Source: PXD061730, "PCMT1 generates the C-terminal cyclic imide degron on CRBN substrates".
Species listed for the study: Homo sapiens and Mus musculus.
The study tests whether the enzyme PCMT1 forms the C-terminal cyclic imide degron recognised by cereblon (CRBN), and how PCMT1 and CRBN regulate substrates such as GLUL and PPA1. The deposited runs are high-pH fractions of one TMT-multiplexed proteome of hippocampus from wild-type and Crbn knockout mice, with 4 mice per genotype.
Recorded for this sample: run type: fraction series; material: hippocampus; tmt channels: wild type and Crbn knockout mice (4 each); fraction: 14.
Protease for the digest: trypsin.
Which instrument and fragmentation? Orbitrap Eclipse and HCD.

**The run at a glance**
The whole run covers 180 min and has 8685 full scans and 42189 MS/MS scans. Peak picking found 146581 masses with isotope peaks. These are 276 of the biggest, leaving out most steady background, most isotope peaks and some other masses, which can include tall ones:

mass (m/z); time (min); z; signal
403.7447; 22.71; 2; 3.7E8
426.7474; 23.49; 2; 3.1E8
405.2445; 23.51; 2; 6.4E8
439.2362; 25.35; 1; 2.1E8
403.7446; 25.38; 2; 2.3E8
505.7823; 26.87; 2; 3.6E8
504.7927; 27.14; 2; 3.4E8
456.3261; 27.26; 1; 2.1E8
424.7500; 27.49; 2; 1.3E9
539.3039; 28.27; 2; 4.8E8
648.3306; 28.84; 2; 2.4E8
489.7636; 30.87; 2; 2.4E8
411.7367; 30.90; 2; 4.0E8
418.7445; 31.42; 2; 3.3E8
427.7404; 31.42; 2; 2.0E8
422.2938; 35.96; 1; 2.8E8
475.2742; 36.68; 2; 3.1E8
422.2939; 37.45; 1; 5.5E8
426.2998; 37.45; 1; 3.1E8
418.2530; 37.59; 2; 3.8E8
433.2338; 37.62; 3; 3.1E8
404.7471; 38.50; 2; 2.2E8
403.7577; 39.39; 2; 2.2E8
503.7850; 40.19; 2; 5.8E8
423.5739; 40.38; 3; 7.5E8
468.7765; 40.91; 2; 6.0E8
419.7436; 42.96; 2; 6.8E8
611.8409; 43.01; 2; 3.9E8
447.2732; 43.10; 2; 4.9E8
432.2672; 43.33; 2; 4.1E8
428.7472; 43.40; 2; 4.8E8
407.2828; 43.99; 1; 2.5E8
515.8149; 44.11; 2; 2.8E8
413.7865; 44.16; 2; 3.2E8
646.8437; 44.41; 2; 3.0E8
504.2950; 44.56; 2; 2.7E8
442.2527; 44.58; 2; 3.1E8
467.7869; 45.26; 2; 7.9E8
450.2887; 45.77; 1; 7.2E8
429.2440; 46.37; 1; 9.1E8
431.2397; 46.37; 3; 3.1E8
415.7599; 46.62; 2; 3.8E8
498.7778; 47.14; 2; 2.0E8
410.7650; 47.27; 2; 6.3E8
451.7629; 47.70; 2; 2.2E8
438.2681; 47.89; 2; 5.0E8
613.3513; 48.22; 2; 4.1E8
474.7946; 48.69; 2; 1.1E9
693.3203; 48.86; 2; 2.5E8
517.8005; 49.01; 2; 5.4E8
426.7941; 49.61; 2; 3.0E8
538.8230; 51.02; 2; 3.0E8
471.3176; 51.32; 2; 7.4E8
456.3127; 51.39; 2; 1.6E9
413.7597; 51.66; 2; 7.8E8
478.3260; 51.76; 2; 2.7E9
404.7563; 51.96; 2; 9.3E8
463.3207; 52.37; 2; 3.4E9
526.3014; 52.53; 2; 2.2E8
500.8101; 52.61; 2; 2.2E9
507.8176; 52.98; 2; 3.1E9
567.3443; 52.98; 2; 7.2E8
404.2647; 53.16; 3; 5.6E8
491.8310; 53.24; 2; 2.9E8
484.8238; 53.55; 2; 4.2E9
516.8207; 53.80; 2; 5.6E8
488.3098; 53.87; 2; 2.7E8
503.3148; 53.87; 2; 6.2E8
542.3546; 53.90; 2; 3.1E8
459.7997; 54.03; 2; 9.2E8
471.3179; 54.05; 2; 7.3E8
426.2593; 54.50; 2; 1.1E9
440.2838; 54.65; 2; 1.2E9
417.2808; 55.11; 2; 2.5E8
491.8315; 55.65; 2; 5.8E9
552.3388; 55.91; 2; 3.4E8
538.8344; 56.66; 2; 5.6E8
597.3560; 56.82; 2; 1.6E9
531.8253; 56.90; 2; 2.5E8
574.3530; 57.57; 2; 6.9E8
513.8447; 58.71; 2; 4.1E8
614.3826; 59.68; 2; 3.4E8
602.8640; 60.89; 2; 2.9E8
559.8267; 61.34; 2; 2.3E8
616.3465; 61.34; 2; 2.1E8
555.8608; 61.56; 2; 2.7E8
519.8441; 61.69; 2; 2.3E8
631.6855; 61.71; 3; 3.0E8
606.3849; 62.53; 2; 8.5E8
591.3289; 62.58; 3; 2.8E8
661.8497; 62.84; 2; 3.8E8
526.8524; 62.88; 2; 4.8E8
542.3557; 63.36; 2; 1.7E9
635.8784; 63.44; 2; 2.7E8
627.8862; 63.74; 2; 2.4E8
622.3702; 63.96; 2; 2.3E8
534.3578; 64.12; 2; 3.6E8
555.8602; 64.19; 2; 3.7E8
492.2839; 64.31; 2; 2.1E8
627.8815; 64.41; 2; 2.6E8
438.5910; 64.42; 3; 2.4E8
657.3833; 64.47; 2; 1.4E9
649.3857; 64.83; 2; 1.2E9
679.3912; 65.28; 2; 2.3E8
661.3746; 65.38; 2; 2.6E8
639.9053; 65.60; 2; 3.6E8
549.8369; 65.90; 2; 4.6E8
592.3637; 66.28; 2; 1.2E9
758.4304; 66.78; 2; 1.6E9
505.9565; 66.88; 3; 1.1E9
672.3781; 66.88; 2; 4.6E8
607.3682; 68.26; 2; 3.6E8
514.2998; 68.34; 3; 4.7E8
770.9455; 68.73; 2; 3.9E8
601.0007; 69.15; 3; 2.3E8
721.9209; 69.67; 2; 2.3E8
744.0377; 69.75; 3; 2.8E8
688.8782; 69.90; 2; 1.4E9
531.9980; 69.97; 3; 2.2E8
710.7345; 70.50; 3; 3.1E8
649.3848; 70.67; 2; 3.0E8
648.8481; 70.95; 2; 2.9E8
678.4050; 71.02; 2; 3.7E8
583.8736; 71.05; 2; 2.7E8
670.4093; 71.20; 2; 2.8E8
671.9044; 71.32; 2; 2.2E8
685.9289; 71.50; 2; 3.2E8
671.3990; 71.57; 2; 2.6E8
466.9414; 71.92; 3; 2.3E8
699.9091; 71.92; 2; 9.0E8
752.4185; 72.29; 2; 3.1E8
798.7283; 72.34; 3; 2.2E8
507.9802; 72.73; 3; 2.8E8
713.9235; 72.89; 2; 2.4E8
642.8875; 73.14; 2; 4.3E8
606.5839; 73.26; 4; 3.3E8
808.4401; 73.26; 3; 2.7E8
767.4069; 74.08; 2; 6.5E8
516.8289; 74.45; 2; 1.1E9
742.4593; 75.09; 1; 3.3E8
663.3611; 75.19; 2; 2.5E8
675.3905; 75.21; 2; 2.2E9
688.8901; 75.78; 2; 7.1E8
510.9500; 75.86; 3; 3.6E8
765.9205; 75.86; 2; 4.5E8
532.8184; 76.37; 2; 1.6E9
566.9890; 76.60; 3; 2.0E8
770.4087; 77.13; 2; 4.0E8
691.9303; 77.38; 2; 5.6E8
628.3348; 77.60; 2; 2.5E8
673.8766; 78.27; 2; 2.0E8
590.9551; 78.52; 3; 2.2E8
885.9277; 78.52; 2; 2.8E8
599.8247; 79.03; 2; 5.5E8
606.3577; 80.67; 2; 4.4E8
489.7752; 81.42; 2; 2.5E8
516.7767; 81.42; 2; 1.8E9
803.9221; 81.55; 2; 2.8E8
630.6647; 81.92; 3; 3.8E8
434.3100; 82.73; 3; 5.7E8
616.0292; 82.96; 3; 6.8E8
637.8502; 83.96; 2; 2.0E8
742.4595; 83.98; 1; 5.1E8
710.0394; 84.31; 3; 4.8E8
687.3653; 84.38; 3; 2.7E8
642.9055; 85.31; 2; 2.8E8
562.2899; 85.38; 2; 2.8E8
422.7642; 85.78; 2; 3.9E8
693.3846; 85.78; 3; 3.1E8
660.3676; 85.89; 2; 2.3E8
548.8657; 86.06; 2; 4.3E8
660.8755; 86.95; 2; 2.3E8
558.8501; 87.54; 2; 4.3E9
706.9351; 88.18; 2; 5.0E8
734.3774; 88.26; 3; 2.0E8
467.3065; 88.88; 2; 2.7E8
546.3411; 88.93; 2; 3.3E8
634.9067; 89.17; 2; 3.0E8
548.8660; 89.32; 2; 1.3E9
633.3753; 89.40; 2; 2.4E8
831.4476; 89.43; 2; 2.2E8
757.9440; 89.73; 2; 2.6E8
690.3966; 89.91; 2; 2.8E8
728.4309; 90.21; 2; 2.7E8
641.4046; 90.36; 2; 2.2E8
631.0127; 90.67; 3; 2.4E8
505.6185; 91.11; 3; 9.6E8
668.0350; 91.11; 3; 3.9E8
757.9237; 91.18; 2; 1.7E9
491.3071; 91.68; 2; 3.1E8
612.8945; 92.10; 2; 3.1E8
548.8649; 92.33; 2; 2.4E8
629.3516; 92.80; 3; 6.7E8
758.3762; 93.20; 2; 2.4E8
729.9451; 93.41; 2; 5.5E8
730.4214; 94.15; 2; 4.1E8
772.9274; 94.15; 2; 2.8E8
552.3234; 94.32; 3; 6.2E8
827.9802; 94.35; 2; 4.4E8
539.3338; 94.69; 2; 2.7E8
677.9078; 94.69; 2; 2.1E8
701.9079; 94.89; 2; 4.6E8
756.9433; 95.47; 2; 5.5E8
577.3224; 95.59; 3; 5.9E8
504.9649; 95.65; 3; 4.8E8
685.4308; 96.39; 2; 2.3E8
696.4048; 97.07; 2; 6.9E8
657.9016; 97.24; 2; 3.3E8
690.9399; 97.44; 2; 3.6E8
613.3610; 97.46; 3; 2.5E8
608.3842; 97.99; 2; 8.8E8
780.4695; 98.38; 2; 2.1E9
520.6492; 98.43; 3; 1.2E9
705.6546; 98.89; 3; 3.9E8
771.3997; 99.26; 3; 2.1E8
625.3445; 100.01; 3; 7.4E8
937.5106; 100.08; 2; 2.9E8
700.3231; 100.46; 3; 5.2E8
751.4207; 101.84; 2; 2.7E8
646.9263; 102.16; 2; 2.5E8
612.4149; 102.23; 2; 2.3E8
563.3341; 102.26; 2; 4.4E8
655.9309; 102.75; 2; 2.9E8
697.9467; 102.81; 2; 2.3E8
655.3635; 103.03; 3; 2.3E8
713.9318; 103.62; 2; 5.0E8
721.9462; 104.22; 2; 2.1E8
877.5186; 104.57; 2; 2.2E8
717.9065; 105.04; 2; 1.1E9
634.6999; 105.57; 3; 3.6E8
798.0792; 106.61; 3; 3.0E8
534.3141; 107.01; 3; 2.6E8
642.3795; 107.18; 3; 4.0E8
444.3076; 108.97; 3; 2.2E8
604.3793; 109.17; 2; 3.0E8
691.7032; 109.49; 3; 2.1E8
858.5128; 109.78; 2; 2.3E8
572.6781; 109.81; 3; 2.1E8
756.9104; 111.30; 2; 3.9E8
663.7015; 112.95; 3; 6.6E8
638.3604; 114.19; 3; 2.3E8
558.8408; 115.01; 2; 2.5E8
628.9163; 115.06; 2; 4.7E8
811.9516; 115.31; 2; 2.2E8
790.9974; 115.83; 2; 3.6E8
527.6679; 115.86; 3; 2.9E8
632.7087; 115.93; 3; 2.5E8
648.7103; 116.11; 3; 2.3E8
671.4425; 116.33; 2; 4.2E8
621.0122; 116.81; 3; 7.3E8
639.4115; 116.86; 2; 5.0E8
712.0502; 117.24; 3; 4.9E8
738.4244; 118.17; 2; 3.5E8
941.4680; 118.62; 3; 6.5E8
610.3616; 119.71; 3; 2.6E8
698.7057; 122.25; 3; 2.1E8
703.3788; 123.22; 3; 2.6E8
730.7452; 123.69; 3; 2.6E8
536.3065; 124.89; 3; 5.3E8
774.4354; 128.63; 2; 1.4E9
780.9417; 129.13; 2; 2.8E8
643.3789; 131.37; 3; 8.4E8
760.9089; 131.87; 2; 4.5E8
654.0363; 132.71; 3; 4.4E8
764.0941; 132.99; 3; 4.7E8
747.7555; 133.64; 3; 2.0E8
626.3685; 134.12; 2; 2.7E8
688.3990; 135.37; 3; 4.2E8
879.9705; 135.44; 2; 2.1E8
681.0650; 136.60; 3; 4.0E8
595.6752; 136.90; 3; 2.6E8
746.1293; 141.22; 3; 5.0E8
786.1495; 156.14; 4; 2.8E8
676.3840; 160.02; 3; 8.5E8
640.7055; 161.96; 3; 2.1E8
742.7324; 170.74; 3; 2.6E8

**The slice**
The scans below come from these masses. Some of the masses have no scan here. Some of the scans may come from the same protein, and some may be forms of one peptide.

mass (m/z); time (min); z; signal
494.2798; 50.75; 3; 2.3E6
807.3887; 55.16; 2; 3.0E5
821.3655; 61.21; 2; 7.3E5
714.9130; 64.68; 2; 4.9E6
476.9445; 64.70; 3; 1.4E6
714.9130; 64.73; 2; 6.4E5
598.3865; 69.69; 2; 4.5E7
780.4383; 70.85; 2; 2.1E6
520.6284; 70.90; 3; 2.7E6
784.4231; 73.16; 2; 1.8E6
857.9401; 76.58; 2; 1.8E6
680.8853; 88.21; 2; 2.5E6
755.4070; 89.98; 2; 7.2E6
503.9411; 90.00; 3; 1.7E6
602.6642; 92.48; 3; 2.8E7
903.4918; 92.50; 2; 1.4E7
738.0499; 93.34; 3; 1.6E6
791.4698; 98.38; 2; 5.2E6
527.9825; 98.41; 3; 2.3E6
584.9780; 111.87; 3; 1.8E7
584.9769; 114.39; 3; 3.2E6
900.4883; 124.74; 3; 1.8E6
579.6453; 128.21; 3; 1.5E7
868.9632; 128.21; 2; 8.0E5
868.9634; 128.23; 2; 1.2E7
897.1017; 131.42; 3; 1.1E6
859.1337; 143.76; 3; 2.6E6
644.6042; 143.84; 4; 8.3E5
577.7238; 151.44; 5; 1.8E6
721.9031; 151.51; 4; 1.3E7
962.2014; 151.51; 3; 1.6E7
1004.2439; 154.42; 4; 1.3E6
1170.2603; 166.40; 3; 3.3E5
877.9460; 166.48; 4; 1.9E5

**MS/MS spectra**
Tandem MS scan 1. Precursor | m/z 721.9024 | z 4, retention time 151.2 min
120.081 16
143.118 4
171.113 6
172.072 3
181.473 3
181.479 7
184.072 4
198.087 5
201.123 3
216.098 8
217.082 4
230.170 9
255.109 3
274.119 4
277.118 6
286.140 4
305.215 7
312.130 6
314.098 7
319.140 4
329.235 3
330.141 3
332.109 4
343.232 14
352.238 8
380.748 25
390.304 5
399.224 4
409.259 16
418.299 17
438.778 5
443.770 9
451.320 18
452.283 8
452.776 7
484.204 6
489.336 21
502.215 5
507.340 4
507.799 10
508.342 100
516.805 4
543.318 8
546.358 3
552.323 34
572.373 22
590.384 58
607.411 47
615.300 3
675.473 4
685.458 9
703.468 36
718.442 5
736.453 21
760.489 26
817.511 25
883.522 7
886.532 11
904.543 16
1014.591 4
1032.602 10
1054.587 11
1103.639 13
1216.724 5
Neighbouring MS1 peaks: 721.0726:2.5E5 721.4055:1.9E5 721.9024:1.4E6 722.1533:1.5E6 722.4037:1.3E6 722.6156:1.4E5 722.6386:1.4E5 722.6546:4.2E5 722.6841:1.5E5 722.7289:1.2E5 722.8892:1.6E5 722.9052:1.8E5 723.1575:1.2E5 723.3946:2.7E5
Ion assignments: 451.320 y1; 508.342 y2; 607.411 y3; 736.453 y4; 883.522 y5; 1054.587 y7; 418.299 b1; 489.336 b2; 590.384 b3; 703.468 b4; 760.489 b5; 817.511 b6; 904.543 b7; 1032.602 b8; 1103.639 b9; 1216.724 b10; 718.442 y4-H2O; 572.373 b3-H2O; 685.458 b4-H2O; 886.532 b7-H2O; 1014.591 b8-H2O; 390.304 a1; 675.473 a4; 143.118 int. LG-CO; 171.113 int. LG; 172.072 int. GN; 198.087 int. SQ-H2O; 216.098 int. SQ; 217.082 int. SE; 277.118 int. FE; 286.140 int. GLD; 314.098 int. DSE-H2O; 319.140 int. GNF; 330.141 int. GGSQ; 332.109 int. DSE; 399.224 int. LGLD; 120.081 Imm-F; 305.215 cleaved tag
Match: (+304.21)-LATLGGSQALGLDSEIGNFEVGK(+304.21) (confidence 99%)
Protein: Guanine deaminase (Gda, Q9R111)

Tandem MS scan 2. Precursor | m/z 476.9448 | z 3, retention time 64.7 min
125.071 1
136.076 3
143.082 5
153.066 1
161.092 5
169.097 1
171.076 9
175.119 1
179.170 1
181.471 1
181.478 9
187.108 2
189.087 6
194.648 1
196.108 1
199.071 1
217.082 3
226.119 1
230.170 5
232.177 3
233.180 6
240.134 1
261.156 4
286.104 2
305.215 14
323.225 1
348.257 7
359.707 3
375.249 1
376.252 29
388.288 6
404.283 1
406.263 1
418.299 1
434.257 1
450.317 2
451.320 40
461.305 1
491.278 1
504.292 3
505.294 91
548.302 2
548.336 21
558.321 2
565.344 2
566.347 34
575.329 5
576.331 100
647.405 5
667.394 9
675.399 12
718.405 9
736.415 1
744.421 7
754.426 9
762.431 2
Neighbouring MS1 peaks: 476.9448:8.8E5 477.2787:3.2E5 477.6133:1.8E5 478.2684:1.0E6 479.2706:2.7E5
Ion assignments: 451.320 y1; 566.347 y2; 667.394 y3; 754.426 y4; 376.252 b1; 505.294 b2; 576.331 b3; 675.399 b4; 762.431 b5; 736.415 y4-H2O; 558.321 b3-H2O; 744.421 b5-H2O; 348.257 a1; 548.336 a3; 647.405 a4; 161.092 int. ST-CO; 169.097 int. VS-H2O; 171.076 int. ST-H2O; 187.108 int. VS; 189.087 int. ST; 199.071 int. TD-H2O; 217.082 int. TD; 305.215 cleaved tag
Match: (+304.21)-AEAVSTDK(+304.21) (confidence 99%)
Protein: RALY RNA binding protein-like (Ralyl, A0A0A6YXQ8)

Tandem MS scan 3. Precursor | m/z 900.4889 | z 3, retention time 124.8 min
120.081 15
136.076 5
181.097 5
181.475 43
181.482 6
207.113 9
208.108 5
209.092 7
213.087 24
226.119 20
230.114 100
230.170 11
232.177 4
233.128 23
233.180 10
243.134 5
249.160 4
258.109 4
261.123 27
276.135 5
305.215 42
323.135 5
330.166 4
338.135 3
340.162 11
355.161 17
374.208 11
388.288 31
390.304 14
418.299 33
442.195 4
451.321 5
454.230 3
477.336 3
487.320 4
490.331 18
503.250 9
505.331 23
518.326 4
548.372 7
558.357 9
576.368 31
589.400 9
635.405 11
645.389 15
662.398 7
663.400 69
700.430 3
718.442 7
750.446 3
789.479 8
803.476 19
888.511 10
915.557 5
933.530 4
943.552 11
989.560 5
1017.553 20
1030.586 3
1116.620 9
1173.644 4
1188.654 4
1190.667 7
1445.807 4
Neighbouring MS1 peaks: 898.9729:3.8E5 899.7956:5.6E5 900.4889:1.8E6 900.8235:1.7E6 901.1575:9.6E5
Ion assignments: 230.114 y2; 418.299 b1; 505.331 b2; 576.368 b3; 663.400 b4; 888.511 b6; 1017.553 b7; 1116.620 b8; 1173.644 b9; 803.476 b10++; 933.530 b12++; 213.087 y2-NH3; 340.162 y3-H2O; 487.320 b2-H2O; 558.357 b3-H2O; 645.389 b4-H2O; 390.304 a1; 477.336 a2; 548.372 a3; 635.405 a4; 989.560 a7; 226.119 int. PQ; 233.128 int. PY-CO; 243.134 int. LE; 258.109 int. QE; 261.123 int. PY; 276.135 int. FQ; 330.166 int. LES; 355.161 int. PQE; 374.208 int. PYL; 442.195 int. SPQE; 454.230 int. PQEV; 490.331 int. GK(+304.21); 503.250 int. PYLE; 589.400 int. VGK(+304.21); 718.442 int. EVGK(+304.21); 750.446 int. GK(+304.21)PY; 943.552 int. PQEVGK(+304.21); 120.081 Imm-F; 136.076 Imm-Y; 305.215 cleaved tag
Match: (+304.21)-LSASPQEVGK(+304.21)PYLESFQPN (confidence 99%)
Protein: Reticulon-4 (Rtn4, Q99P72)

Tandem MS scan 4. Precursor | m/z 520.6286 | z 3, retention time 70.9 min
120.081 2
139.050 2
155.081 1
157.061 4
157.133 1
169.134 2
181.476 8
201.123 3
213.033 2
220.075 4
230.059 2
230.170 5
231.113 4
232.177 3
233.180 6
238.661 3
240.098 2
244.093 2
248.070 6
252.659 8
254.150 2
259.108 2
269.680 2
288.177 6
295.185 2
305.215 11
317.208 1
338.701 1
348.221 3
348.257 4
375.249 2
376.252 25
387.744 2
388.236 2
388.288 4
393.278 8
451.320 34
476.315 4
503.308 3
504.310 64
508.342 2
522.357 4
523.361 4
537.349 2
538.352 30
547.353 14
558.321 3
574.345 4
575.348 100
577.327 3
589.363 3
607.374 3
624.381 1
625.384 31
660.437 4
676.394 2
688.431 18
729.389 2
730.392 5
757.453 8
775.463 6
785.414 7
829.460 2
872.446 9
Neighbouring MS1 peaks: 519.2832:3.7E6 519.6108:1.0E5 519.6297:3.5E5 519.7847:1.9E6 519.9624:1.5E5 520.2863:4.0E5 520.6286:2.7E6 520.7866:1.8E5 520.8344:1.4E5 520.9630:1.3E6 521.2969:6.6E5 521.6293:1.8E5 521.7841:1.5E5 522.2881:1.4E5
Ion assignments: 451.320 y1; 538.352 y2; 269.680 y2++; 625.384 y3; 785.414 y4; 872.446 y5; 376.252 b1; 504.310 b2; 575.348 b3; 688.431 b4; 775.463 b5; 607.374 y3-H2O; 558.321 b3-NH3; 757.453 b5-H2O; 348.257 a1; 476.315 a2; 547.353 a3; 660.437 a4; 201.123 int. LS; 220.075 int. SC(+57.02)-CO; 230.059 int. SC(+57.02)-H2O; 248.070 int. SC(+57.02); 305.215 cleaved tag
Match: (+304.21)-AQALSC(+57.02)SSK(+304.21) (confidence 99%)
Protein: EF-hand domain-containing protein D1 (Efhd1, Q9D4J1)

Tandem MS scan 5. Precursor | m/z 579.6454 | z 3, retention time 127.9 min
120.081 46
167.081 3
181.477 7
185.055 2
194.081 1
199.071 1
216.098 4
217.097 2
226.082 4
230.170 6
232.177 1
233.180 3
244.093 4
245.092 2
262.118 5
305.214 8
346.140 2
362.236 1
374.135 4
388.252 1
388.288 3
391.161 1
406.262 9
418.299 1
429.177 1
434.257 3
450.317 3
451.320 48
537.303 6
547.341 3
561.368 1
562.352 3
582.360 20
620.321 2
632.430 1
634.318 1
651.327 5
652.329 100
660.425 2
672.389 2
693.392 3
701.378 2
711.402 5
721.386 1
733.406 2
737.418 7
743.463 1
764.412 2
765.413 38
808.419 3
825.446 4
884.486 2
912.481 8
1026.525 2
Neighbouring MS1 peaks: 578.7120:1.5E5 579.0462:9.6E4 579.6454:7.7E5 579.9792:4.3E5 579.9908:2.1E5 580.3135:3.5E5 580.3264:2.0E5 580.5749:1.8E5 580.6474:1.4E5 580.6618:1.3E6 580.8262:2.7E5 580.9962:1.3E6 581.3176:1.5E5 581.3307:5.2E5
Ion assignments: 451.320 y1; 582.360 y2; 711.402 y3; 825.446 y4; 406.262 b1; 537.303 b2; 652.329 b3; 765.413 b4; 912.481 b5; 1026.525 b6; 693.392 y3-H2O; 808.419 y4-NH3; 634.318 b3-H2O; 737.418 a4; 884.486 a5; 216.098 int. NE-CO; 226.082 int. NE-H2O; 244.093 int. NE; 262.118 int. FN; 391.161 int. FNE; 120.081 Imm-F; 305.214 cleaved tag
Match: (+304.21)-TMDIFNEMK(+304.21) (confidence 99%)
Protein: Reticulon-4 (Rtn4, Q99P72)

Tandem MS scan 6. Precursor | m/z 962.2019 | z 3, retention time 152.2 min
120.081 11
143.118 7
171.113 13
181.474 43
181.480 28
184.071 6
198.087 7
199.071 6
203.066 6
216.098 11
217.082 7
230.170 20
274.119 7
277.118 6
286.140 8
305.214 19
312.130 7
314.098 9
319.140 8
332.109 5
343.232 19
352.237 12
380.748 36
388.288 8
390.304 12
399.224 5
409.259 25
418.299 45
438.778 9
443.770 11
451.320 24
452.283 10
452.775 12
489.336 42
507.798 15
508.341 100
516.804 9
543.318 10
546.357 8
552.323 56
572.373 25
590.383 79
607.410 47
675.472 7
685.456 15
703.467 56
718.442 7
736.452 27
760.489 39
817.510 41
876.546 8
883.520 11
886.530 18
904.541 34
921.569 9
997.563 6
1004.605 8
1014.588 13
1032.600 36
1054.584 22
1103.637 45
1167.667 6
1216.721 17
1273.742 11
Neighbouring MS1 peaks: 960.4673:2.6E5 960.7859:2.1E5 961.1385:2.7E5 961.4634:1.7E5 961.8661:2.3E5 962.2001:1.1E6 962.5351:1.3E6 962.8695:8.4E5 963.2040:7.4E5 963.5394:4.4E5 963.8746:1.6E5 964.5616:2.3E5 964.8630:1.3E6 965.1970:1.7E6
The same neutral mass as scan 1, at another charge. Shared peaks include that scan's b9, b10, y1, y2, y3, y4, y5 and y7.
Ion assignments: 451.320 y1; 508.341 y2; 607.410 y3; 736.452 y4; 883.520 y5; 997.563 y6; 1054.584 y7; 1167.667 y8; 418.299 b1; 489.336 b2; 590.383 b3; 703.467 b4; 760.489 b5; 817.510 b6; 904.541 b7; 1032.600 b8; 1103.637 b9; 1216.721 b10; 1273.742 b11; 718.442 y4-H2O; 572.373 b3-H2O; 685.456 b4-H2O; 886.530 b7-H2O; 1014.588 b8-H2O; 390.304 a1; 675.472 a4; 876.546 a7; 1004.605 a8; 143.118 int. LG-CO; 171.113 int. LG; 198.087 int. SQ-H2O; 199.071 int. SE-H2O; 203.066 int. DS; 216.098 int. SQ; 217.082 int. SE; 277.118 int. FE; 286.140 int. GLD; 314.098 int. DSE-H2O; 319.140 int. GNF; 332.109 int. DSE; 399.224 int. LGLD; 120.081 Imm-F; 305.214 cleaved tag
Match: (+304.21)-LATLGGSQALGLDSEIGNFEVGK(+304.21) (confidence 99%)
Protein: Guanine deaminase (Gda, Q9R111)

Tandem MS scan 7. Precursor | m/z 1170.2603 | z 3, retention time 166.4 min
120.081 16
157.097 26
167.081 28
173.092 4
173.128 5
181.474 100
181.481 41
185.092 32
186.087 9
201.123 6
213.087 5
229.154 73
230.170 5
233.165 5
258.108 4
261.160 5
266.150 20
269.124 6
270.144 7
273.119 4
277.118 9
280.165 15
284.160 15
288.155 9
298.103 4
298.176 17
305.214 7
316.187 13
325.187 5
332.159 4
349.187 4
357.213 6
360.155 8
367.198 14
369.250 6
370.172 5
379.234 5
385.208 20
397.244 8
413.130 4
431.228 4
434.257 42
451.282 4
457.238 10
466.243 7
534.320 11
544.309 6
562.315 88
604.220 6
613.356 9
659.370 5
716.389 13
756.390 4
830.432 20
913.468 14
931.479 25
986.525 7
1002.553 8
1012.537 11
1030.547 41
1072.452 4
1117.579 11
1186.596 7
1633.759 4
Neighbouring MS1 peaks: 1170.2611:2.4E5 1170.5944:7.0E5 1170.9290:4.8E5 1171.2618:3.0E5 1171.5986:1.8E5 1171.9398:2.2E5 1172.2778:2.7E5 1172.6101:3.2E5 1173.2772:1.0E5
Ion assignments: 229.154 y2; 316.187 y3; 613.356 y6; 434.257 b1; 562.315 b2; 659.370 b3; 716.389 b4; 830.432 b5; 931.479 b6; 1030.547 b7; 1117.579 b8; 1633.759 b13; 298.176 y3-H2O; 544.309 b2-H2O; 913.468 b6-H2O; 1012.537 b7-H2O; 1186.596 b9-H2O; 534.320 a2; 1002.553 a7; 157.097 int. PS-CO; 167.081 int. PS-H2O; 173.092 int. TA; 173.128 int. TV-CO; 185.092 int. PS; 186.087 int. GQ; 201.123 int. TV; 233.165 int. LF-CO; 258.108 int. QE; 261.160 int. LF; 266.150 int. PSV-H2O; 269.124 int. PGN; 270.144 int. TVS-H2O; 273.119 int. GNT; 277.118 int. FE; 284.160 int. PSV; 288.155 int. TVS; 332.159 int. FPS; 360.155 int. DFP; 370.172 int. PGNT; 385.208 int. SLPS; 397.244 int. PSVL; 431.228 int. FPSV; 120.081 Imm-F; 305.214 cleaved tag
Match: (+304.21)-EQPGNTVSSGQEDFPSVLFETAASLPSLSPL (confidence 90%)
Protein: Reticulon-4 (Rtn4, Q99P72)

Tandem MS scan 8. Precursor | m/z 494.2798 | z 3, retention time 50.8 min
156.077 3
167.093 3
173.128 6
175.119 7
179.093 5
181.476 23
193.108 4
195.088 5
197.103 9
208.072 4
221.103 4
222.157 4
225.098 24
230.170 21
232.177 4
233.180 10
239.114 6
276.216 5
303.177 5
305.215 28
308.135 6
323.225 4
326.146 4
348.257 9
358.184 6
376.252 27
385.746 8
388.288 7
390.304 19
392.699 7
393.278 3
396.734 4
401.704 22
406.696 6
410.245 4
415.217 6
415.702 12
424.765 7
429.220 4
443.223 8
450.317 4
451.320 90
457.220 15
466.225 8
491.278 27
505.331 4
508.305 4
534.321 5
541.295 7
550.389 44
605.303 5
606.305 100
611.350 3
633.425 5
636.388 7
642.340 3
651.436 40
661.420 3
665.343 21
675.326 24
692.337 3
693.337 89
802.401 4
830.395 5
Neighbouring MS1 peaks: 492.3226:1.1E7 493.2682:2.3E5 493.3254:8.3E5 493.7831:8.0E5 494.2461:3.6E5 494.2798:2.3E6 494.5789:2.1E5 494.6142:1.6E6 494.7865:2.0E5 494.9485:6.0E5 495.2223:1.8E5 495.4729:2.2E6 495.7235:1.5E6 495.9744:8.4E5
Ion assignments: 451.320 y1; 550.389 y2; 651.436 y3; 376.252 b1; 491.278 b2; 606.305 b3; 693.337 b4; 830.395 b5; 415.702 b5++; 466.225 b6++; 633.425 y3-H2O; 385.746 y4-H2O++; 675.326 b4-H2O; 406.696 b5-H2O++; 457.220 b6-H2O++; 348.257 a1; 665.343 a4; 802.401 a5; 197.103 int. SH-CO; 221.103 int. HT-H2O; 225.098 int. SH; 239.114 int. HT; 308.135 int. SHT-H2O; 326.146 int. SHT; 305.215 cleaved tag
Match: (+304.21)-ADDSHTVK(+304.21) (confidence 99%)
Protein: Transcription factor HIVEP2 (Hivep2, Q3UHF7)

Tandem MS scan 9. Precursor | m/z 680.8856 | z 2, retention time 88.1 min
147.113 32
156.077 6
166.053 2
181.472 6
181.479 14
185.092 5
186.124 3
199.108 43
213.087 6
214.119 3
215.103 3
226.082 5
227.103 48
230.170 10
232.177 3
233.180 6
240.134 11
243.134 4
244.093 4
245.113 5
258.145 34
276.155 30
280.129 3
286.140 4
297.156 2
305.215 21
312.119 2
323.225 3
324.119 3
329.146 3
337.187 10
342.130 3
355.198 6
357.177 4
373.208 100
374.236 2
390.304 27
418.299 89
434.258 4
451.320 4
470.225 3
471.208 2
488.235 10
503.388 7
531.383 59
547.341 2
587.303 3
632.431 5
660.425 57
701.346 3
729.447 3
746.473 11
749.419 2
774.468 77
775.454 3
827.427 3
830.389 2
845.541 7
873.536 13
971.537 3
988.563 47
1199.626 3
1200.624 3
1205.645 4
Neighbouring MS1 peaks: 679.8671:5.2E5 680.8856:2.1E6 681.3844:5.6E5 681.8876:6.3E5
Ion assignments: no assignments
Match: unassigned

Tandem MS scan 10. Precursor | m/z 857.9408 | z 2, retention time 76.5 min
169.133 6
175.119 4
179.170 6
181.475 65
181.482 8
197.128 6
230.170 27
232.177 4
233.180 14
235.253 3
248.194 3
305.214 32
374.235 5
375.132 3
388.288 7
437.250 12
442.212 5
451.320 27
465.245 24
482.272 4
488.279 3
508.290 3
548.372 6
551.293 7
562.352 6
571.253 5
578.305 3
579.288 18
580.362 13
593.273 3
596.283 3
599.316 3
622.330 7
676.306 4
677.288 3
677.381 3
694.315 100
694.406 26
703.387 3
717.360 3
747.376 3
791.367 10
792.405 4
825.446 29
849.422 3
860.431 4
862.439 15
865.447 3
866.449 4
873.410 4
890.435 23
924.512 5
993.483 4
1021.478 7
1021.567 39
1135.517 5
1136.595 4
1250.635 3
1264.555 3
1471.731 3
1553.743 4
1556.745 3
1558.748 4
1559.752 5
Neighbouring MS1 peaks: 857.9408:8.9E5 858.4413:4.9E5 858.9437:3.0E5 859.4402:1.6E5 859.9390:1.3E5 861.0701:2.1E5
Ion assignments: 451.320 y1; 580.362 y2; 694.406 y3; 825.446 y4; 924.512 y5; 1021.567 y6; 1136.595 y7; 1250.635 y8; 465.245 b1; 579.288 b2; 694.315 b3; 791.367 b4; 890.435 b5; 1021.478 b6; 1135.517 b7; 1264.555 b8; 562.352 y2-H2O; 677.381 y3-NH3; 676.306 b3-H2O; 677.288 b3-NH3; 873.410 b5-NH3; 437.250 a1; 551.293 a2; 862.439 a5; 993.483 a6; 849.422 precursor-NH3++; 169.133 int. PV-CO; 197.128 int. PV; 375.132 int. MNE; 442.212 int. PVMN; 571.253 int. PVMNE; 305.214 cleaved tag
Match: (+304.21)-C(+57.02)NDPVMNEK(+304.21) (confidence 99%)
Protein: Connector enhancer of kinase suppressor of ras 2 (Cnksr2, Q80YA9)

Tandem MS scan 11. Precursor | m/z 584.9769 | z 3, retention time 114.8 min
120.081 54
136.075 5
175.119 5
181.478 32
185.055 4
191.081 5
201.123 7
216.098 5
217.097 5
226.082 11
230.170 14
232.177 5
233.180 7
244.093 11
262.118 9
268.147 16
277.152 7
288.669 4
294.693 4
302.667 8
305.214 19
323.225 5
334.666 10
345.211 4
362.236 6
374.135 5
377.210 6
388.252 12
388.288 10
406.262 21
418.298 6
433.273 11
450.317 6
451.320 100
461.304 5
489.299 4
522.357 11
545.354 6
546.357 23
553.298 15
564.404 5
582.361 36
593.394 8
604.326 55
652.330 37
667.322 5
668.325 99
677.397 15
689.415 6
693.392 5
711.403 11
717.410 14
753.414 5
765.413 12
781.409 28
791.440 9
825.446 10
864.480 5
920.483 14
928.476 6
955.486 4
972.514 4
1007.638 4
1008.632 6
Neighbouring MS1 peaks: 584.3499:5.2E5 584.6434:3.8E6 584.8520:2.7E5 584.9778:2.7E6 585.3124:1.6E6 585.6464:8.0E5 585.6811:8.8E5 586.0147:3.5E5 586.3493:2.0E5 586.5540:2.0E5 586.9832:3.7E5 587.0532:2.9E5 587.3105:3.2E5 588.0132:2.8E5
Against scan 5, the neutral mass is about 15.99 Da heavier. Shared peaks include scan 5's b1, y1, y2, y3 and y4. Moved by the same mass: that scan's b2 to 553.298, b3 to 668.325, b4 to 781.409, b5 to 928.476.
Ion assignments: 451.320 y1; 582.361 y2; 711.403 y3; 825.446 y4; 972.514 y5; 406.262 b1; 553.298 b2; 668.325 b3; 781.409 b4; 928.476 b5; 693.392 y3-H2O; 955.486 y5-NH3; 489.299 b2-CH4SO; 604.326 b3-CH4SO; 717.410 b4-CH4SO; 864.480 b5-CH4SO; 753.414 a4; 216.098 int. NE-CO; 226.082 int. NE-H2O; 244.093 int. NE; 262.118 int. FN; 120.081 Imm-F; 305.214 cleaved tag
Match: (+304.21)-TM(+15.99)DIFNEMK(+304.21) (confidence 99%)
Protein: Reticulon-4 (Rtn4, Q99P72)
Likely co-fragmented peptide: (+304.21)-GALMNEIQAAK(+304.21), 3+, precursor 585.34. Ions: 433.273 b2; 522.357 y2; 546.357 b3; 593.394 y3; 677.397 b4; 791.440 b5; 920.483 b6

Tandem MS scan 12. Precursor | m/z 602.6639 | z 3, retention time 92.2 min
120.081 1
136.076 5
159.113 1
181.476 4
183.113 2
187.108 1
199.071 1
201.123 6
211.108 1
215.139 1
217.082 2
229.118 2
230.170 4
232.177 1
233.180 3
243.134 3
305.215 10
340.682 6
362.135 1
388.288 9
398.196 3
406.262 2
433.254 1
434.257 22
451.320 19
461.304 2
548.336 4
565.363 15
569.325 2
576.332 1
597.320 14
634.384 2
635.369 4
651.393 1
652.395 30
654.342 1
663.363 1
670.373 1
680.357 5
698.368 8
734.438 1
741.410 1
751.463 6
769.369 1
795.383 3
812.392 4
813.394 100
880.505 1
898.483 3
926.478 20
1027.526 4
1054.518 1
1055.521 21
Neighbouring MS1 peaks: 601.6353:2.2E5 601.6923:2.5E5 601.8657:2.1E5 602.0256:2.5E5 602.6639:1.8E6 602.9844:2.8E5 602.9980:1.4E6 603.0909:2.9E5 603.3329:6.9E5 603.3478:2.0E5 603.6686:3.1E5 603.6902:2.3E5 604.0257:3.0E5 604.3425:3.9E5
Ion assignments: 451.320 y1; 565.363 y2; 652.395 y3; 751.463 y4; 880.505 y5; 434.257 b1; 597.320 b2; 698.368 b3; 813.394 b4; 926.478 b5; 1055.521 b6; 548.336 y2-NH3; 634.384 y3-H2O; 635.369 y3-NH3; 734.438 y4-NH3; 680.357 b3-H2O; 795.383 b4-H2O; 406.262 a1; 569.325 a2; 670.373 a3; 898.483 a5; 1027.526 a6; 159.113 int. VS-CO; 187.108 int. VS; 199.071 int. TD-H2O; 201.123 int. DL-CO; 215.139 int. LE-CO; 217.082 int. TD; 229.118 int. DL; 243.134 int. LE; 136.076 Imm-Y; 305.215 cleaved tag
Match: (+304.21)-EYTDLEVSNK(+304.21) (confidence 99%)
Protein: Reticulon-4 (Rtn4, Q99P72)

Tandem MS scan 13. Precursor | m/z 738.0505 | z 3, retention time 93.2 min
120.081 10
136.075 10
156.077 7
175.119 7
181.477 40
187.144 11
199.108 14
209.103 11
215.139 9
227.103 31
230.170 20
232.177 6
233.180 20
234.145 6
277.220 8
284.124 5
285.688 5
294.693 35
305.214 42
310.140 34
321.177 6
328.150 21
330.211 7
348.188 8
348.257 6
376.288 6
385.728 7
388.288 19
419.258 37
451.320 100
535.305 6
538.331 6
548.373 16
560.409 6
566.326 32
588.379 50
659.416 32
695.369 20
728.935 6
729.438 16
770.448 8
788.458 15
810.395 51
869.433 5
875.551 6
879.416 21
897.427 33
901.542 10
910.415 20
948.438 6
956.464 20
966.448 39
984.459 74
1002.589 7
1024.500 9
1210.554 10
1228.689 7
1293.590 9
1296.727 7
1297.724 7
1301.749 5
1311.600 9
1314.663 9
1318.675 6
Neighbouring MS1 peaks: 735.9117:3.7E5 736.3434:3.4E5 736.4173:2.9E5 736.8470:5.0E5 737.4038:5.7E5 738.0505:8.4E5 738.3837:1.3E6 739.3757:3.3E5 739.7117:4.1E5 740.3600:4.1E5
Ion assignments: 451.320 y1; 588.379 y2; 294.693 y2++; 659.416 y3; 330.211 y3++; 788.458 y4; 901.542 y5; 1002.589 y6; 1228.689 y8; 419.258 b1; 566.326 b2; 695.369 b3; 810.395 b4; 897.427 b5; 984.459 b6; 1210.554 b8; 1311.600 b9; 770.448 y4-H2O; 385.728 y4-H2O++; 879.416 b5-H2O; 966.448 b6-H2O; 1293.590 b9-H2O; 538.331 a2; 869.433 a5; 956.464 a6; 187.144 int. TL-CO; 199.108 int. PE-CO; 209.103 int. AH; 215.139 int. TL; 227.103 int. PE; 310.140 int. PET-H2O; 328.150 int. PET; 120.081 Imm-F; 305.214 cleaved tag
Match: (+304.21)-NFEDSSPETLEAHK(+304.21) (confidence 99%)
Protein: Importin-11 (Ipo11, Q8K2V6)

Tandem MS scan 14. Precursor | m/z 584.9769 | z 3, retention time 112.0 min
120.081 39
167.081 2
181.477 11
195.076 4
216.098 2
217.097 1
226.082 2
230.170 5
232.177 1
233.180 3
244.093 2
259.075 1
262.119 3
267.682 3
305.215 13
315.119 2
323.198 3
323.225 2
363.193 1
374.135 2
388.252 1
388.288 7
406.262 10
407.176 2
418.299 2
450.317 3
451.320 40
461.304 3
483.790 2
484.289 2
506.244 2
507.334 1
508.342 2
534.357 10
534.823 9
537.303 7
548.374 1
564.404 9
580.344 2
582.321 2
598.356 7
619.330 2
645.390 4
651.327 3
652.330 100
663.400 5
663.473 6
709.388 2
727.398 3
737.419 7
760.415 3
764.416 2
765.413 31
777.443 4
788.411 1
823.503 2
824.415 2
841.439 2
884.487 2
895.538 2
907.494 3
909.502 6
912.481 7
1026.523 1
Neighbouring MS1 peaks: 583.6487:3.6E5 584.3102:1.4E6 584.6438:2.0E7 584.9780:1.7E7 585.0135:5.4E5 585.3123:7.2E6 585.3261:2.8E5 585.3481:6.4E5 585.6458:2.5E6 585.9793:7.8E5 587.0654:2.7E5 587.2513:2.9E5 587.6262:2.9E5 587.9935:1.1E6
Compared with scan 5, the neutral mass is about 15.99 Da heavier. Recurring here: that scan's b1, b2, b3, b4, b5, b6 and y1. Moved by the same mass: scan 5's y2 to 598.356, y3 to 727.398, y4 to 841.439.
Ion assignments: 451.320 y1; 598.356 y2; 727.398 y3; 841.439 y4; 406.262 b1; 537.303 b2; 652.330 b3; 765.413 b4; 912.481 b5; 1026.523 b6; 534.357 y2-CH4SO; 580.344 y2-H2O; 663.400 y3-CH4SO; 709.388 y3-H2O; 777.443 y4-CH4SO; 824.415 y4-NH3; 737.419 a4; 884.487 a5; 216.098 int. NE-CO; 226.082 int. NE-H2O; 244.093 int. NE; 262.119 int. FN; 120.081 Imm-F; 305.215 cleaved tag
Match: (+304.21)-TMDIFNEM(+15.99)K(+304.21) (confidence 99%)
Protein: Reticulon-4 (Rtn4, Q99P72)

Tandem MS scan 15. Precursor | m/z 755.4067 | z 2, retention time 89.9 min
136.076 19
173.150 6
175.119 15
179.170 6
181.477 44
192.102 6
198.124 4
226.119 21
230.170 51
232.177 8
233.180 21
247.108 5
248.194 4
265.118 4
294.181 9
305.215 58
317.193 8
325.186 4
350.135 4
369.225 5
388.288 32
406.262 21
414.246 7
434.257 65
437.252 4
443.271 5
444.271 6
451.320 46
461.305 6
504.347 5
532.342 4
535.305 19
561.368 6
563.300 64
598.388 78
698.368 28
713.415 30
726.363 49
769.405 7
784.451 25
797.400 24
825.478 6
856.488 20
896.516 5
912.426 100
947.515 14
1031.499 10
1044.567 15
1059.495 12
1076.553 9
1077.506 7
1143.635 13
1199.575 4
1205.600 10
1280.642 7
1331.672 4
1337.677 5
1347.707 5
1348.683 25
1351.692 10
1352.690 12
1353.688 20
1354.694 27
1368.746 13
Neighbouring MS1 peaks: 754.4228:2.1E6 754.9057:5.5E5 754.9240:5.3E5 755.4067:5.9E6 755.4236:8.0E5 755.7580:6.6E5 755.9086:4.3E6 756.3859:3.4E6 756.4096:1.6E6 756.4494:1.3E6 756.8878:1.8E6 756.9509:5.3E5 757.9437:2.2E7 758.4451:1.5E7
Ion assignments: 451.320 y1; 598.388 y2; 713.415 y3; 784.451 y4; 947.515 y5; 1076.553 y6; 434.257 b1; 563.300 b2; 726.363 b3; 797.400 b4; 912.426 b5; 1059.495 b6; 406.262 a1; 535.305 a2; 698.368 a3; 769.405 a4; 1031.499 a6; 350.135 int. YAD; 136.076 Imm-Y; 305.215 cleaved tag
Match: (+304.21)-EEYADFK(+304.21) (confidence 99%)
Protein: Reticulon-4 (Rtn4, Q99P72)

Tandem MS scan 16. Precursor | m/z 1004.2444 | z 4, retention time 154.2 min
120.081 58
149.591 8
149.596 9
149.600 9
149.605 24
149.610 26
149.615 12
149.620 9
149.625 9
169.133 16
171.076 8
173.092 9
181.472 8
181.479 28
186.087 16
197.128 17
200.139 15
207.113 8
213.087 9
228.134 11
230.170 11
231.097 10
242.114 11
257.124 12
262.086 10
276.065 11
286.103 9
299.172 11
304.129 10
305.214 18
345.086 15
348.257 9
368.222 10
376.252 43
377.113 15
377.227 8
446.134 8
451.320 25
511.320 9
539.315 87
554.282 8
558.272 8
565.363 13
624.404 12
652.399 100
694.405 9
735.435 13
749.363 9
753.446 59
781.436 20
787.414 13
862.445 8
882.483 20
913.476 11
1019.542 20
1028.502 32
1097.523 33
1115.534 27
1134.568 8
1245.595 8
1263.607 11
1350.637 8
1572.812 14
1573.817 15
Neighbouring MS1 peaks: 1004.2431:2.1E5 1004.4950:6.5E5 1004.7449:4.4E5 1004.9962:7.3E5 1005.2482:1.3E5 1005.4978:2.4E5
Ion assignments: 451.320 y1; 565.363 y2; 694.405 y3; 781.436 y4; 882.483 y5; 1019.542 y6; 1134.568 y7; 1263.607 y8; 1572.812 y11; 376.252 b1; 539.315 b2; 652.399 b3; 753.446 b4; 913.476 b5; 1028.502 b6; 1115.534 b7; 1245.595 y8-H2O; 735.435 b4-H2O; 1097.523 b7-H2O; 348.257 a1; 511.320 a2; 624.404 a3; 169.133 int. PV-CO; 173.092 int. AT; 186.087 int. AN; 197.128 int. PV; 200.139 int. NI-CO; 213.087 int. TE-H2O; 228.134 int. NI; 231.097 int. TE; 257.124 int. AAN; 262.086 int. TC(+57.02); 276.065 int. C(+57.02)D; 299.172 int. ANI; 377.113 int. TC(+57.02)D; 554.282 int. PVLED; 120.081 Imm-F; 305.214 cleaved tag; 1573.817 y11 isotope
Match: (+304.21)-AYITC(+57.02)DSFSSATESTAANIFPVLEDHTSENK(+304.21) (confidence 99%)
Protein: Reticulon-4 (Rtn4, Q99P72)

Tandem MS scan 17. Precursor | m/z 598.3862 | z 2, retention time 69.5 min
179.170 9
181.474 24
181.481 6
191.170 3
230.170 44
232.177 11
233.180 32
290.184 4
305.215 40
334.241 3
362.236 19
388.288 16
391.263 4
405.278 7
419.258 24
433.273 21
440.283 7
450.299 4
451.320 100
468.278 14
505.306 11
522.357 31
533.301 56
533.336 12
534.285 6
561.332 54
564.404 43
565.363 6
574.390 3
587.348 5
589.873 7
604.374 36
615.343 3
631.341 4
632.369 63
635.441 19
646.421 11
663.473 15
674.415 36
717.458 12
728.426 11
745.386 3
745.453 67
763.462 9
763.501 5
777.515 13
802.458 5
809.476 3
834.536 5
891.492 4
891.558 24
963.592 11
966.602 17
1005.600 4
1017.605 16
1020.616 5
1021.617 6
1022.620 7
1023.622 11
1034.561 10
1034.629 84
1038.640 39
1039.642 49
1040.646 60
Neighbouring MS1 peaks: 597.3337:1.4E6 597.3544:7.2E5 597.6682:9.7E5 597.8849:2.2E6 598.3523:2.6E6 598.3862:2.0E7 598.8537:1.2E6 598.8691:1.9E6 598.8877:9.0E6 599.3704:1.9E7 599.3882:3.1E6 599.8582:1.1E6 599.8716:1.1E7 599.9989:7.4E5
Ion assignments: 451.320 y1; 564.404 y2; 763.501 y5; 834.536 y6; 362.236 b1; 433.273 b2; 632.369 b5; 745.453 b6; 334.241 a1; 405.278 a2; 604.374 a5; 717.458 a6; 589.873 precursor-NH3++; 305.215 cleaved tag
Match: (+304.21)-GAAAGLK(+304.21) (confidence 60%)

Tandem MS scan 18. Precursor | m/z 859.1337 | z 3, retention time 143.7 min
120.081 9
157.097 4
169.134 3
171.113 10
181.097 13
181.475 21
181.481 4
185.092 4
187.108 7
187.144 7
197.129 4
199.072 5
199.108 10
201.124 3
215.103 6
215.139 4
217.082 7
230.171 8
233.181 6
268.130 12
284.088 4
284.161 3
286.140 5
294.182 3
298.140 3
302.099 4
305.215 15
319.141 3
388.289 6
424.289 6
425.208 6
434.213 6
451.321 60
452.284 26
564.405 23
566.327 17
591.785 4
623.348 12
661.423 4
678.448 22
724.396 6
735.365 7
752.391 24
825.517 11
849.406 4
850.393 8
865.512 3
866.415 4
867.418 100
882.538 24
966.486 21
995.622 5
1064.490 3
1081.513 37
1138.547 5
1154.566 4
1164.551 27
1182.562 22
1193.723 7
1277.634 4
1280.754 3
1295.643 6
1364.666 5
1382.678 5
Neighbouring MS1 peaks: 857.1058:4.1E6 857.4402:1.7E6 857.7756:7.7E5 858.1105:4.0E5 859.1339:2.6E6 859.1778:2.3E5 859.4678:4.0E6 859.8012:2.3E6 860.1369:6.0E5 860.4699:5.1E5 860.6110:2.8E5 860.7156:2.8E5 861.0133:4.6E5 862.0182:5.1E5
Ion assignments: 451.321 y1; 564.405 y2; 678.448 y3; 825.517 y4; 882.538 y5; 995.622 y6; 1193.723 y8; 1280.754 y9; 452.284 b1; 566.327 b2; 623.348 b3; 752.391 b4; 867.418 b5; 966.486 b6; 1081.513 b7; 1182.562 b8; 1295.643 b9; 1382.678 b10; 661.423 y3-NH3; 865.512 y5-NH3; 735.365 b4-NH3; 849.406 b5-H2O; 850.393 b5-NH3; 1064.490 b7-NH3; 1164.551 b8-H2O; 1277.634 b9-H2O; 1364.666 b10-H2O; 424.289 a1; 724.396 a4; 1154.566 a8; 157.097 int. SP-CO; 171.113 int. LG; 181.097 int. PT-H2O; 185.092 int. SP; 187.108 int. DV-CO; 187.144 int. TI-CO; 197.129 int. TI-H2O; 199.072 int. DT-H2O; 199.108 int. PT; 201.124 int. IS; 215.103 int. DV; 215.139 int. TI; 217.082 int. DT; 268.130 int. SPT-H2O; 284.088 int. GED-H2O; 286.140 int. SPT; 302.099 int. GED; 319.141 int. GFN; 120.081 Imm-F; 305.215 cleaved tag
Match: (+304.21)-FNGEDVDTISPTLGFNIK(+304.21) (confidence 99%)
Protein: ADP-ribosylation factor-like protein 2 (Arl2, Q9D0J4)

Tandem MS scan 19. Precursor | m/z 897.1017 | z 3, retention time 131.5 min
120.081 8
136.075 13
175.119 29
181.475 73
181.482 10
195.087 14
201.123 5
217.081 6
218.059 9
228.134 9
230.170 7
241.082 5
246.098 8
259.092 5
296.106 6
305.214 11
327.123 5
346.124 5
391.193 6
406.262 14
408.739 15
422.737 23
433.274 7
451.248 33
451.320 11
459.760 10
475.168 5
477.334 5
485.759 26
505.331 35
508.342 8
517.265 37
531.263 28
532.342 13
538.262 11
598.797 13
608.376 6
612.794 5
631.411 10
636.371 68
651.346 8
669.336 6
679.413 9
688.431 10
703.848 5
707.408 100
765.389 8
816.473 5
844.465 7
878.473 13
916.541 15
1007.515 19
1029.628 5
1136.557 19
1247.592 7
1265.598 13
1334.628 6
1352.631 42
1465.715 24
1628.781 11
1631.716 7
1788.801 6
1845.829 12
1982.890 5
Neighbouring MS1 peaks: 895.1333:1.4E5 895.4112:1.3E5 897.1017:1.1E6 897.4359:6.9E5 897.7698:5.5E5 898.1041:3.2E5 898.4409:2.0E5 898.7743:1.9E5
Ion assignments: 175.119 y1; 391.193 y3; 538.262 y4; 651.346 y5; 765.389 y6; 878.473 y7; 1007.515 y8; 1136.557 y9; 1265.598 y10; 1352.631 y11; 1465.715 y12; 1628.781 y13; 1788.801 y14; 1845.829 y15; 1982.890 y16; 406.262 b1; 505.331 b2; 636.371 b3; 707.408 b4; 844.465 b5; 422.737 b5++; 451.248 b6++; 531.263 b7++; 612.794 b8++; 669.336 b9++; 1247.592 y10-H2O; 1334.628 y11-H2O; 703.848 b10-H2O++; 477.334 a2; 608.376 a3; 679.413 a4; 816.473 a5; 195.087 int. HG; 201.123 int. LS; 217.081 int. SE; 218.059 int. GC(+57.02); 228.134 int. LN; 241.082 int. EE-H2O; 259.092 int. EE; 346.124 int. SEE; 475.168 int. SEEE; 120.081 Imm-F; 136.075 Imm-Y; 305.214 cleaved tag
Match: (+304.21)-TVMAHGC(+57.02)YLSEEELNIFSER (confidence 99%)
Protein: Guanine deaminase (Gda, Q9R111)

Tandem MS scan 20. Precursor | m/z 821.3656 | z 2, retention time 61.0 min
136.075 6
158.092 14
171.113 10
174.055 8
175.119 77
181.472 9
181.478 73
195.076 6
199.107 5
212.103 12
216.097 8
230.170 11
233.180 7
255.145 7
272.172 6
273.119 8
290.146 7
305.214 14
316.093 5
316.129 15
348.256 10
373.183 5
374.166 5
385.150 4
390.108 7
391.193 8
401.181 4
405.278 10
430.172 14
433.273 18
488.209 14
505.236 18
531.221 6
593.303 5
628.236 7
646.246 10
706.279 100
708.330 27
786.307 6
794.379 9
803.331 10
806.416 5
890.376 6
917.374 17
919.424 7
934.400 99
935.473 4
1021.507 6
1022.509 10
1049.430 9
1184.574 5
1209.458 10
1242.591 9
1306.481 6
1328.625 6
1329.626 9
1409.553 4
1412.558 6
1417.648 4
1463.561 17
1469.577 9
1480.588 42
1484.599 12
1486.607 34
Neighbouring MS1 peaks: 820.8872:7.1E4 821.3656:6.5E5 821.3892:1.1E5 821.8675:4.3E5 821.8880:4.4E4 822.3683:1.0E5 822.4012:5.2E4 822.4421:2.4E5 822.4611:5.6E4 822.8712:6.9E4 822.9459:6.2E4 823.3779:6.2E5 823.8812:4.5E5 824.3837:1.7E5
Ion assignments: 175.119 y1; 290.146 y2; 391.193 y3; 505.236 y4; 934.400 y7; 1049.430 y8; 1209.458 y9; 433.273 b1; 593.303 b2; 708.330 b3; 919.424 b5; 158.092 y1-NH3; 273.119 y2-NH3; 373.183 y3-H2O; 374.166 y3-NH3; 488.209 y4-NH3; 706.279 y5-NH3; 803.331 y6-NH3; 917.374 y7-NH3; 405.278 a1; 212.103 int. NP; 216.097 int. NT; 316.129 int. PW(+31.99); 390.108 int. C(+57.02)DN; 430.172 int. NPW(+31.99); 531.221 int. PW(+31.99)NT; 646.246 int. PW(+31.99)NTD; 305.214 cleaved tag
Match: (+304.21)-QC(+57.02)DNPW(+31.99)NTDR (confidence 90%)
Protein: Sodium- and chloride-dependent GABA transporter 1 (Slc6a1, P31648)

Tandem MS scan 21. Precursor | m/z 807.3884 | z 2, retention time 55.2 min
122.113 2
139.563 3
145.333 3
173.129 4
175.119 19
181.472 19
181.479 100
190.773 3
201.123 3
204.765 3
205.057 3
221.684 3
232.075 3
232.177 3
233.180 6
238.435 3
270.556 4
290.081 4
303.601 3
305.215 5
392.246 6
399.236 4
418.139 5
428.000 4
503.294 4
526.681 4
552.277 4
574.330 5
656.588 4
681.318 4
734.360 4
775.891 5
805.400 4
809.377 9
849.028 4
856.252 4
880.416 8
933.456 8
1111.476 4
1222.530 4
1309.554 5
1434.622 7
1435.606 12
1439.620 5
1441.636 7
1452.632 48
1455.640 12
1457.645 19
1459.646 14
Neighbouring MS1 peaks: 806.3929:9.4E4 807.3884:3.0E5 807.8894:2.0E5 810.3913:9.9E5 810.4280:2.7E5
Ion assignments: 175.119 y1; 503.294 y4; 574.330 y5; 734.360 y6; 805.400 y7; 933.456 y8; 1222.530 y10; 392.246 b1; 552.277 b2; 681.318 b3; 809.377 b4; 880.416 b5; 1111.476 b7; 399.236 y3-NH3; 418.139 int. C(+57.02)EQ; 305.215 cleaved tag
Match: (+304.21)-SC(+57.02)EQAC(+57.02)ASLQR (confidence 99%)
Protein: Probable helicase with zinc finger domain (Helz, Q6DFV5)

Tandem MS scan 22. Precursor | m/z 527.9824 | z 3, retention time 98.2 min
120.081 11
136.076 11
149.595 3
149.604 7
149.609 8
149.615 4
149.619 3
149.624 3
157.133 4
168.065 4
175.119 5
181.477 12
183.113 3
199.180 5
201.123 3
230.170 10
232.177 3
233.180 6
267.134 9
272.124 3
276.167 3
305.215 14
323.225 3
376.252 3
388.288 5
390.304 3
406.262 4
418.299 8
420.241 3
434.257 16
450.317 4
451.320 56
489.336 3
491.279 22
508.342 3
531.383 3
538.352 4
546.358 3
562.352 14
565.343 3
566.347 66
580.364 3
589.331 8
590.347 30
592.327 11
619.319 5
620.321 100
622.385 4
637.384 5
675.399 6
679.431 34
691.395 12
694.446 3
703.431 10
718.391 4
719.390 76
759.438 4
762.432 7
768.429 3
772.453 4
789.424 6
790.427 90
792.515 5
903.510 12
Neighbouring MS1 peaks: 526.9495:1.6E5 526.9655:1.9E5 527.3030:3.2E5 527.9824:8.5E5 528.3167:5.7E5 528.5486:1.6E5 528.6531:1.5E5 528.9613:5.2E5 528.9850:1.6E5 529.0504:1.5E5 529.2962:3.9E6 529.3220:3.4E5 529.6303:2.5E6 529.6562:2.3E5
Ion assignments: 451.320 y1; 566.347 y2; 679.431 y3; 792.515 y4; 434.257 b1; 491.279 b2; 620.321 b3; 719.390 b4; 790.427 b5; 903.510 b6; 406.262 a1; 592.327 a3; 691.395 a4; 762.432 a5; 305.215 cleaved tag
Match: (+304.21)-EGEVAIIDK(+304.21) (confidence 99%)
Protein: Connector enhancer of kinase suppressor of ras 2 (Cnksr2, Q80YA9)

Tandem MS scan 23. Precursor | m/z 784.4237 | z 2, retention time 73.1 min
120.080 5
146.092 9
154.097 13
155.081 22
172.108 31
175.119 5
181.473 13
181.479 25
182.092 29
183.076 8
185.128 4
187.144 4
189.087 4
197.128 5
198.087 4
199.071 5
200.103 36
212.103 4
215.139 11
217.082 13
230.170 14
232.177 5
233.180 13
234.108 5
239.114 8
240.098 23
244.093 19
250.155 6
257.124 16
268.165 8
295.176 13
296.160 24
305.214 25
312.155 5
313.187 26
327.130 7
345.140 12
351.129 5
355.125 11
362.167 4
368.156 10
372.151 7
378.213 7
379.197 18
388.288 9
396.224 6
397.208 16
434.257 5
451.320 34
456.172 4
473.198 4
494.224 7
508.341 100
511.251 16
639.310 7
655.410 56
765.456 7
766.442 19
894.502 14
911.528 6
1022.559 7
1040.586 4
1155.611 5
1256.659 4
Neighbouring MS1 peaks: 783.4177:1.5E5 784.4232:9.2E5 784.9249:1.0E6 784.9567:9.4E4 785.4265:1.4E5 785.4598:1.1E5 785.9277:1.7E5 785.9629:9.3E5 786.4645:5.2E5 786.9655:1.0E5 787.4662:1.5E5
Ion assignments: no assignments
Match: no confident match

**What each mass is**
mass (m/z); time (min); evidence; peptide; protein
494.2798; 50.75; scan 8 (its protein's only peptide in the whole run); (+304.21)-ADDSHTVK(+304.21); Hivep2 (rests on one peptide)
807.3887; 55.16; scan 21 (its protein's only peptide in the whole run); (+304.21)-SC(+57.02)EQAC(+57.02)ASLQR; Helz (rests on one peptide)
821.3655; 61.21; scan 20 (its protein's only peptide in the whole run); (+304.21)-QC(+57.02)DNPW(+31.99)NTDR; Slc6a1 (rests on one peptide)
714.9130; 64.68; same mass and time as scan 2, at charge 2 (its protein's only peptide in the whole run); (+304.21)-AEAVSTDK(+304.21); Ralyl (rests on one peptide)
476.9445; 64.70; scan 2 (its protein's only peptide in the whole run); (+304.21)-AEAVSTDK(+304.21); Ralyl (rests on one peptide)
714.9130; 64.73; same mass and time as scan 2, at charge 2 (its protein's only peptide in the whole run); (+304.21)-AEAVSTDK(+304.21); Ralyl (rests on one peptide)
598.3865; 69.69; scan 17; (+304.21)-GAAAGLK(+304.21) (uncertain); -
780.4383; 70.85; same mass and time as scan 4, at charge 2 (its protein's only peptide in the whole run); (+304.21)-AQALSC(+57.02)SSK(+304.21); Efhd1 (rests on one peptide)
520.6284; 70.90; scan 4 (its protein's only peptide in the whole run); (+304.21)-AQALSC(+57.02)SSK(+304.21); Efhd1 (rests on one peptide)
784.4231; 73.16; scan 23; unassigned; -
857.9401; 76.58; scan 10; (+304.21)-C(+57.02)NDPVMNEK(+304.21); Cnksr2
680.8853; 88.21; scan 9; unassigned; -
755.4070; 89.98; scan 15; (+304.21)-EEYADFK(+304.21); Rtn4
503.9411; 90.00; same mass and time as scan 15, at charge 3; (+304.21)-EEYADFK(+304.21); Rtn4
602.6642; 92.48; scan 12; (+304.21)-EYTDLEVSNK(+304.21); Rtn4
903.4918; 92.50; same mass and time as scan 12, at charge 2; (+304.21)-EYTDLEVSNK(+304.21); Rtn4
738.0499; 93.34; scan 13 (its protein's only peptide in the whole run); (+304.21)-NFEDSSPETLEAHK(+304.21); Ipo11 (rests on one peptide)
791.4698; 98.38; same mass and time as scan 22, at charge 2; (+304.21)-EGEVAIIDK(+304.21); Cnksr2
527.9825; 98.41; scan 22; (+304.21)-EGEVAIIDK(+304.21); Cnksr2
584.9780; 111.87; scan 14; (+304.21)-TMDIFNEM(+15.99)K(+304.21); Rtn4
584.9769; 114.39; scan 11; (+304.21)-TM(+15.99)DIFNEMK(+304.21); Rtn4
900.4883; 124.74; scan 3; (+304.21)-LSASPQEVGK(+304.21)PYLESFQPN; Rtn4
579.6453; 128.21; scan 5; (+304.21)-TMDIFNEMK(+304.21); Rtn4
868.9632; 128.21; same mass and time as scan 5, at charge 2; (+304.21)-TMDIFNEMK(+304.21); Rtn4
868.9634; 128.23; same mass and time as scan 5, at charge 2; (+304.21)-TMDIFNEMK(+304.21); Rtn4
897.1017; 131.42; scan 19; (+304.21)-TVMAHGC(+57.02)YLSEEELNIFSER; Gda
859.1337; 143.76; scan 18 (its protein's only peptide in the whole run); (+304.21)-FNGEDVDTISPTLGFNIK(+304.21); Arl2 (rests on one peptide)
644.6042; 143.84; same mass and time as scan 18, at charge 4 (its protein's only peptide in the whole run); (+304.21)-FNGEDVDTISPTLGFNIK(+304.21); Arl2 (rests on one peptide)
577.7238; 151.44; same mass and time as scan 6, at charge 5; (+304.21)-LATLGGSQALGLDSEIGNFEVGK(+304.21); Gda
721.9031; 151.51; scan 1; (+304.21)-LATLGGSQALGLDSEIGNFEVGK(+304.21); Gda
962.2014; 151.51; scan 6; (+304.21)-LATLGGSQALGLDSEIGNFEVGK(+304.21); Gda
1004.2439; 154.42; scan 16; (+304.21)-AYITC(+57.02)DSFSSATESTAANIFPVLEDHTSENK(+304.21); Rtn4
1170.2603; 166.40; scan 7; (+304.21)-EQPGNTVSSGQEDFPSVLFETAASLPSLSPL; Rtn4
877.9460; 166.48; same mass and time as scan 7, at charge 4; (+304.21)-EQPGNTVSSGQEDFPSVLFETAASLPSLSPL; Rtn4

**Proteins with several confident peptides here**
- Scans 1, 6 and 19: 2 peptides of Guanine deaminase (Gda, Q9R111). These scans cover residues 275-294 and 371-393 of its 454 residues.
- Scans 3, 5, 7, 11, 12, 14, 15 and 16: 6 peptides of Reticulon-4 (Rtn4, Q99P72). These scans cover residues 195-225, 348-356, 365-371, 440-470, 765-783 and 860-869 of its 1162 residues.
- Scans 10 and 22: 2 peptides of Connector enhancer of kinase suppressor of ras 2 (Cnksr2, Q80YA9). These scans cover residues 941-949 and 964-972 of its 1032 residues.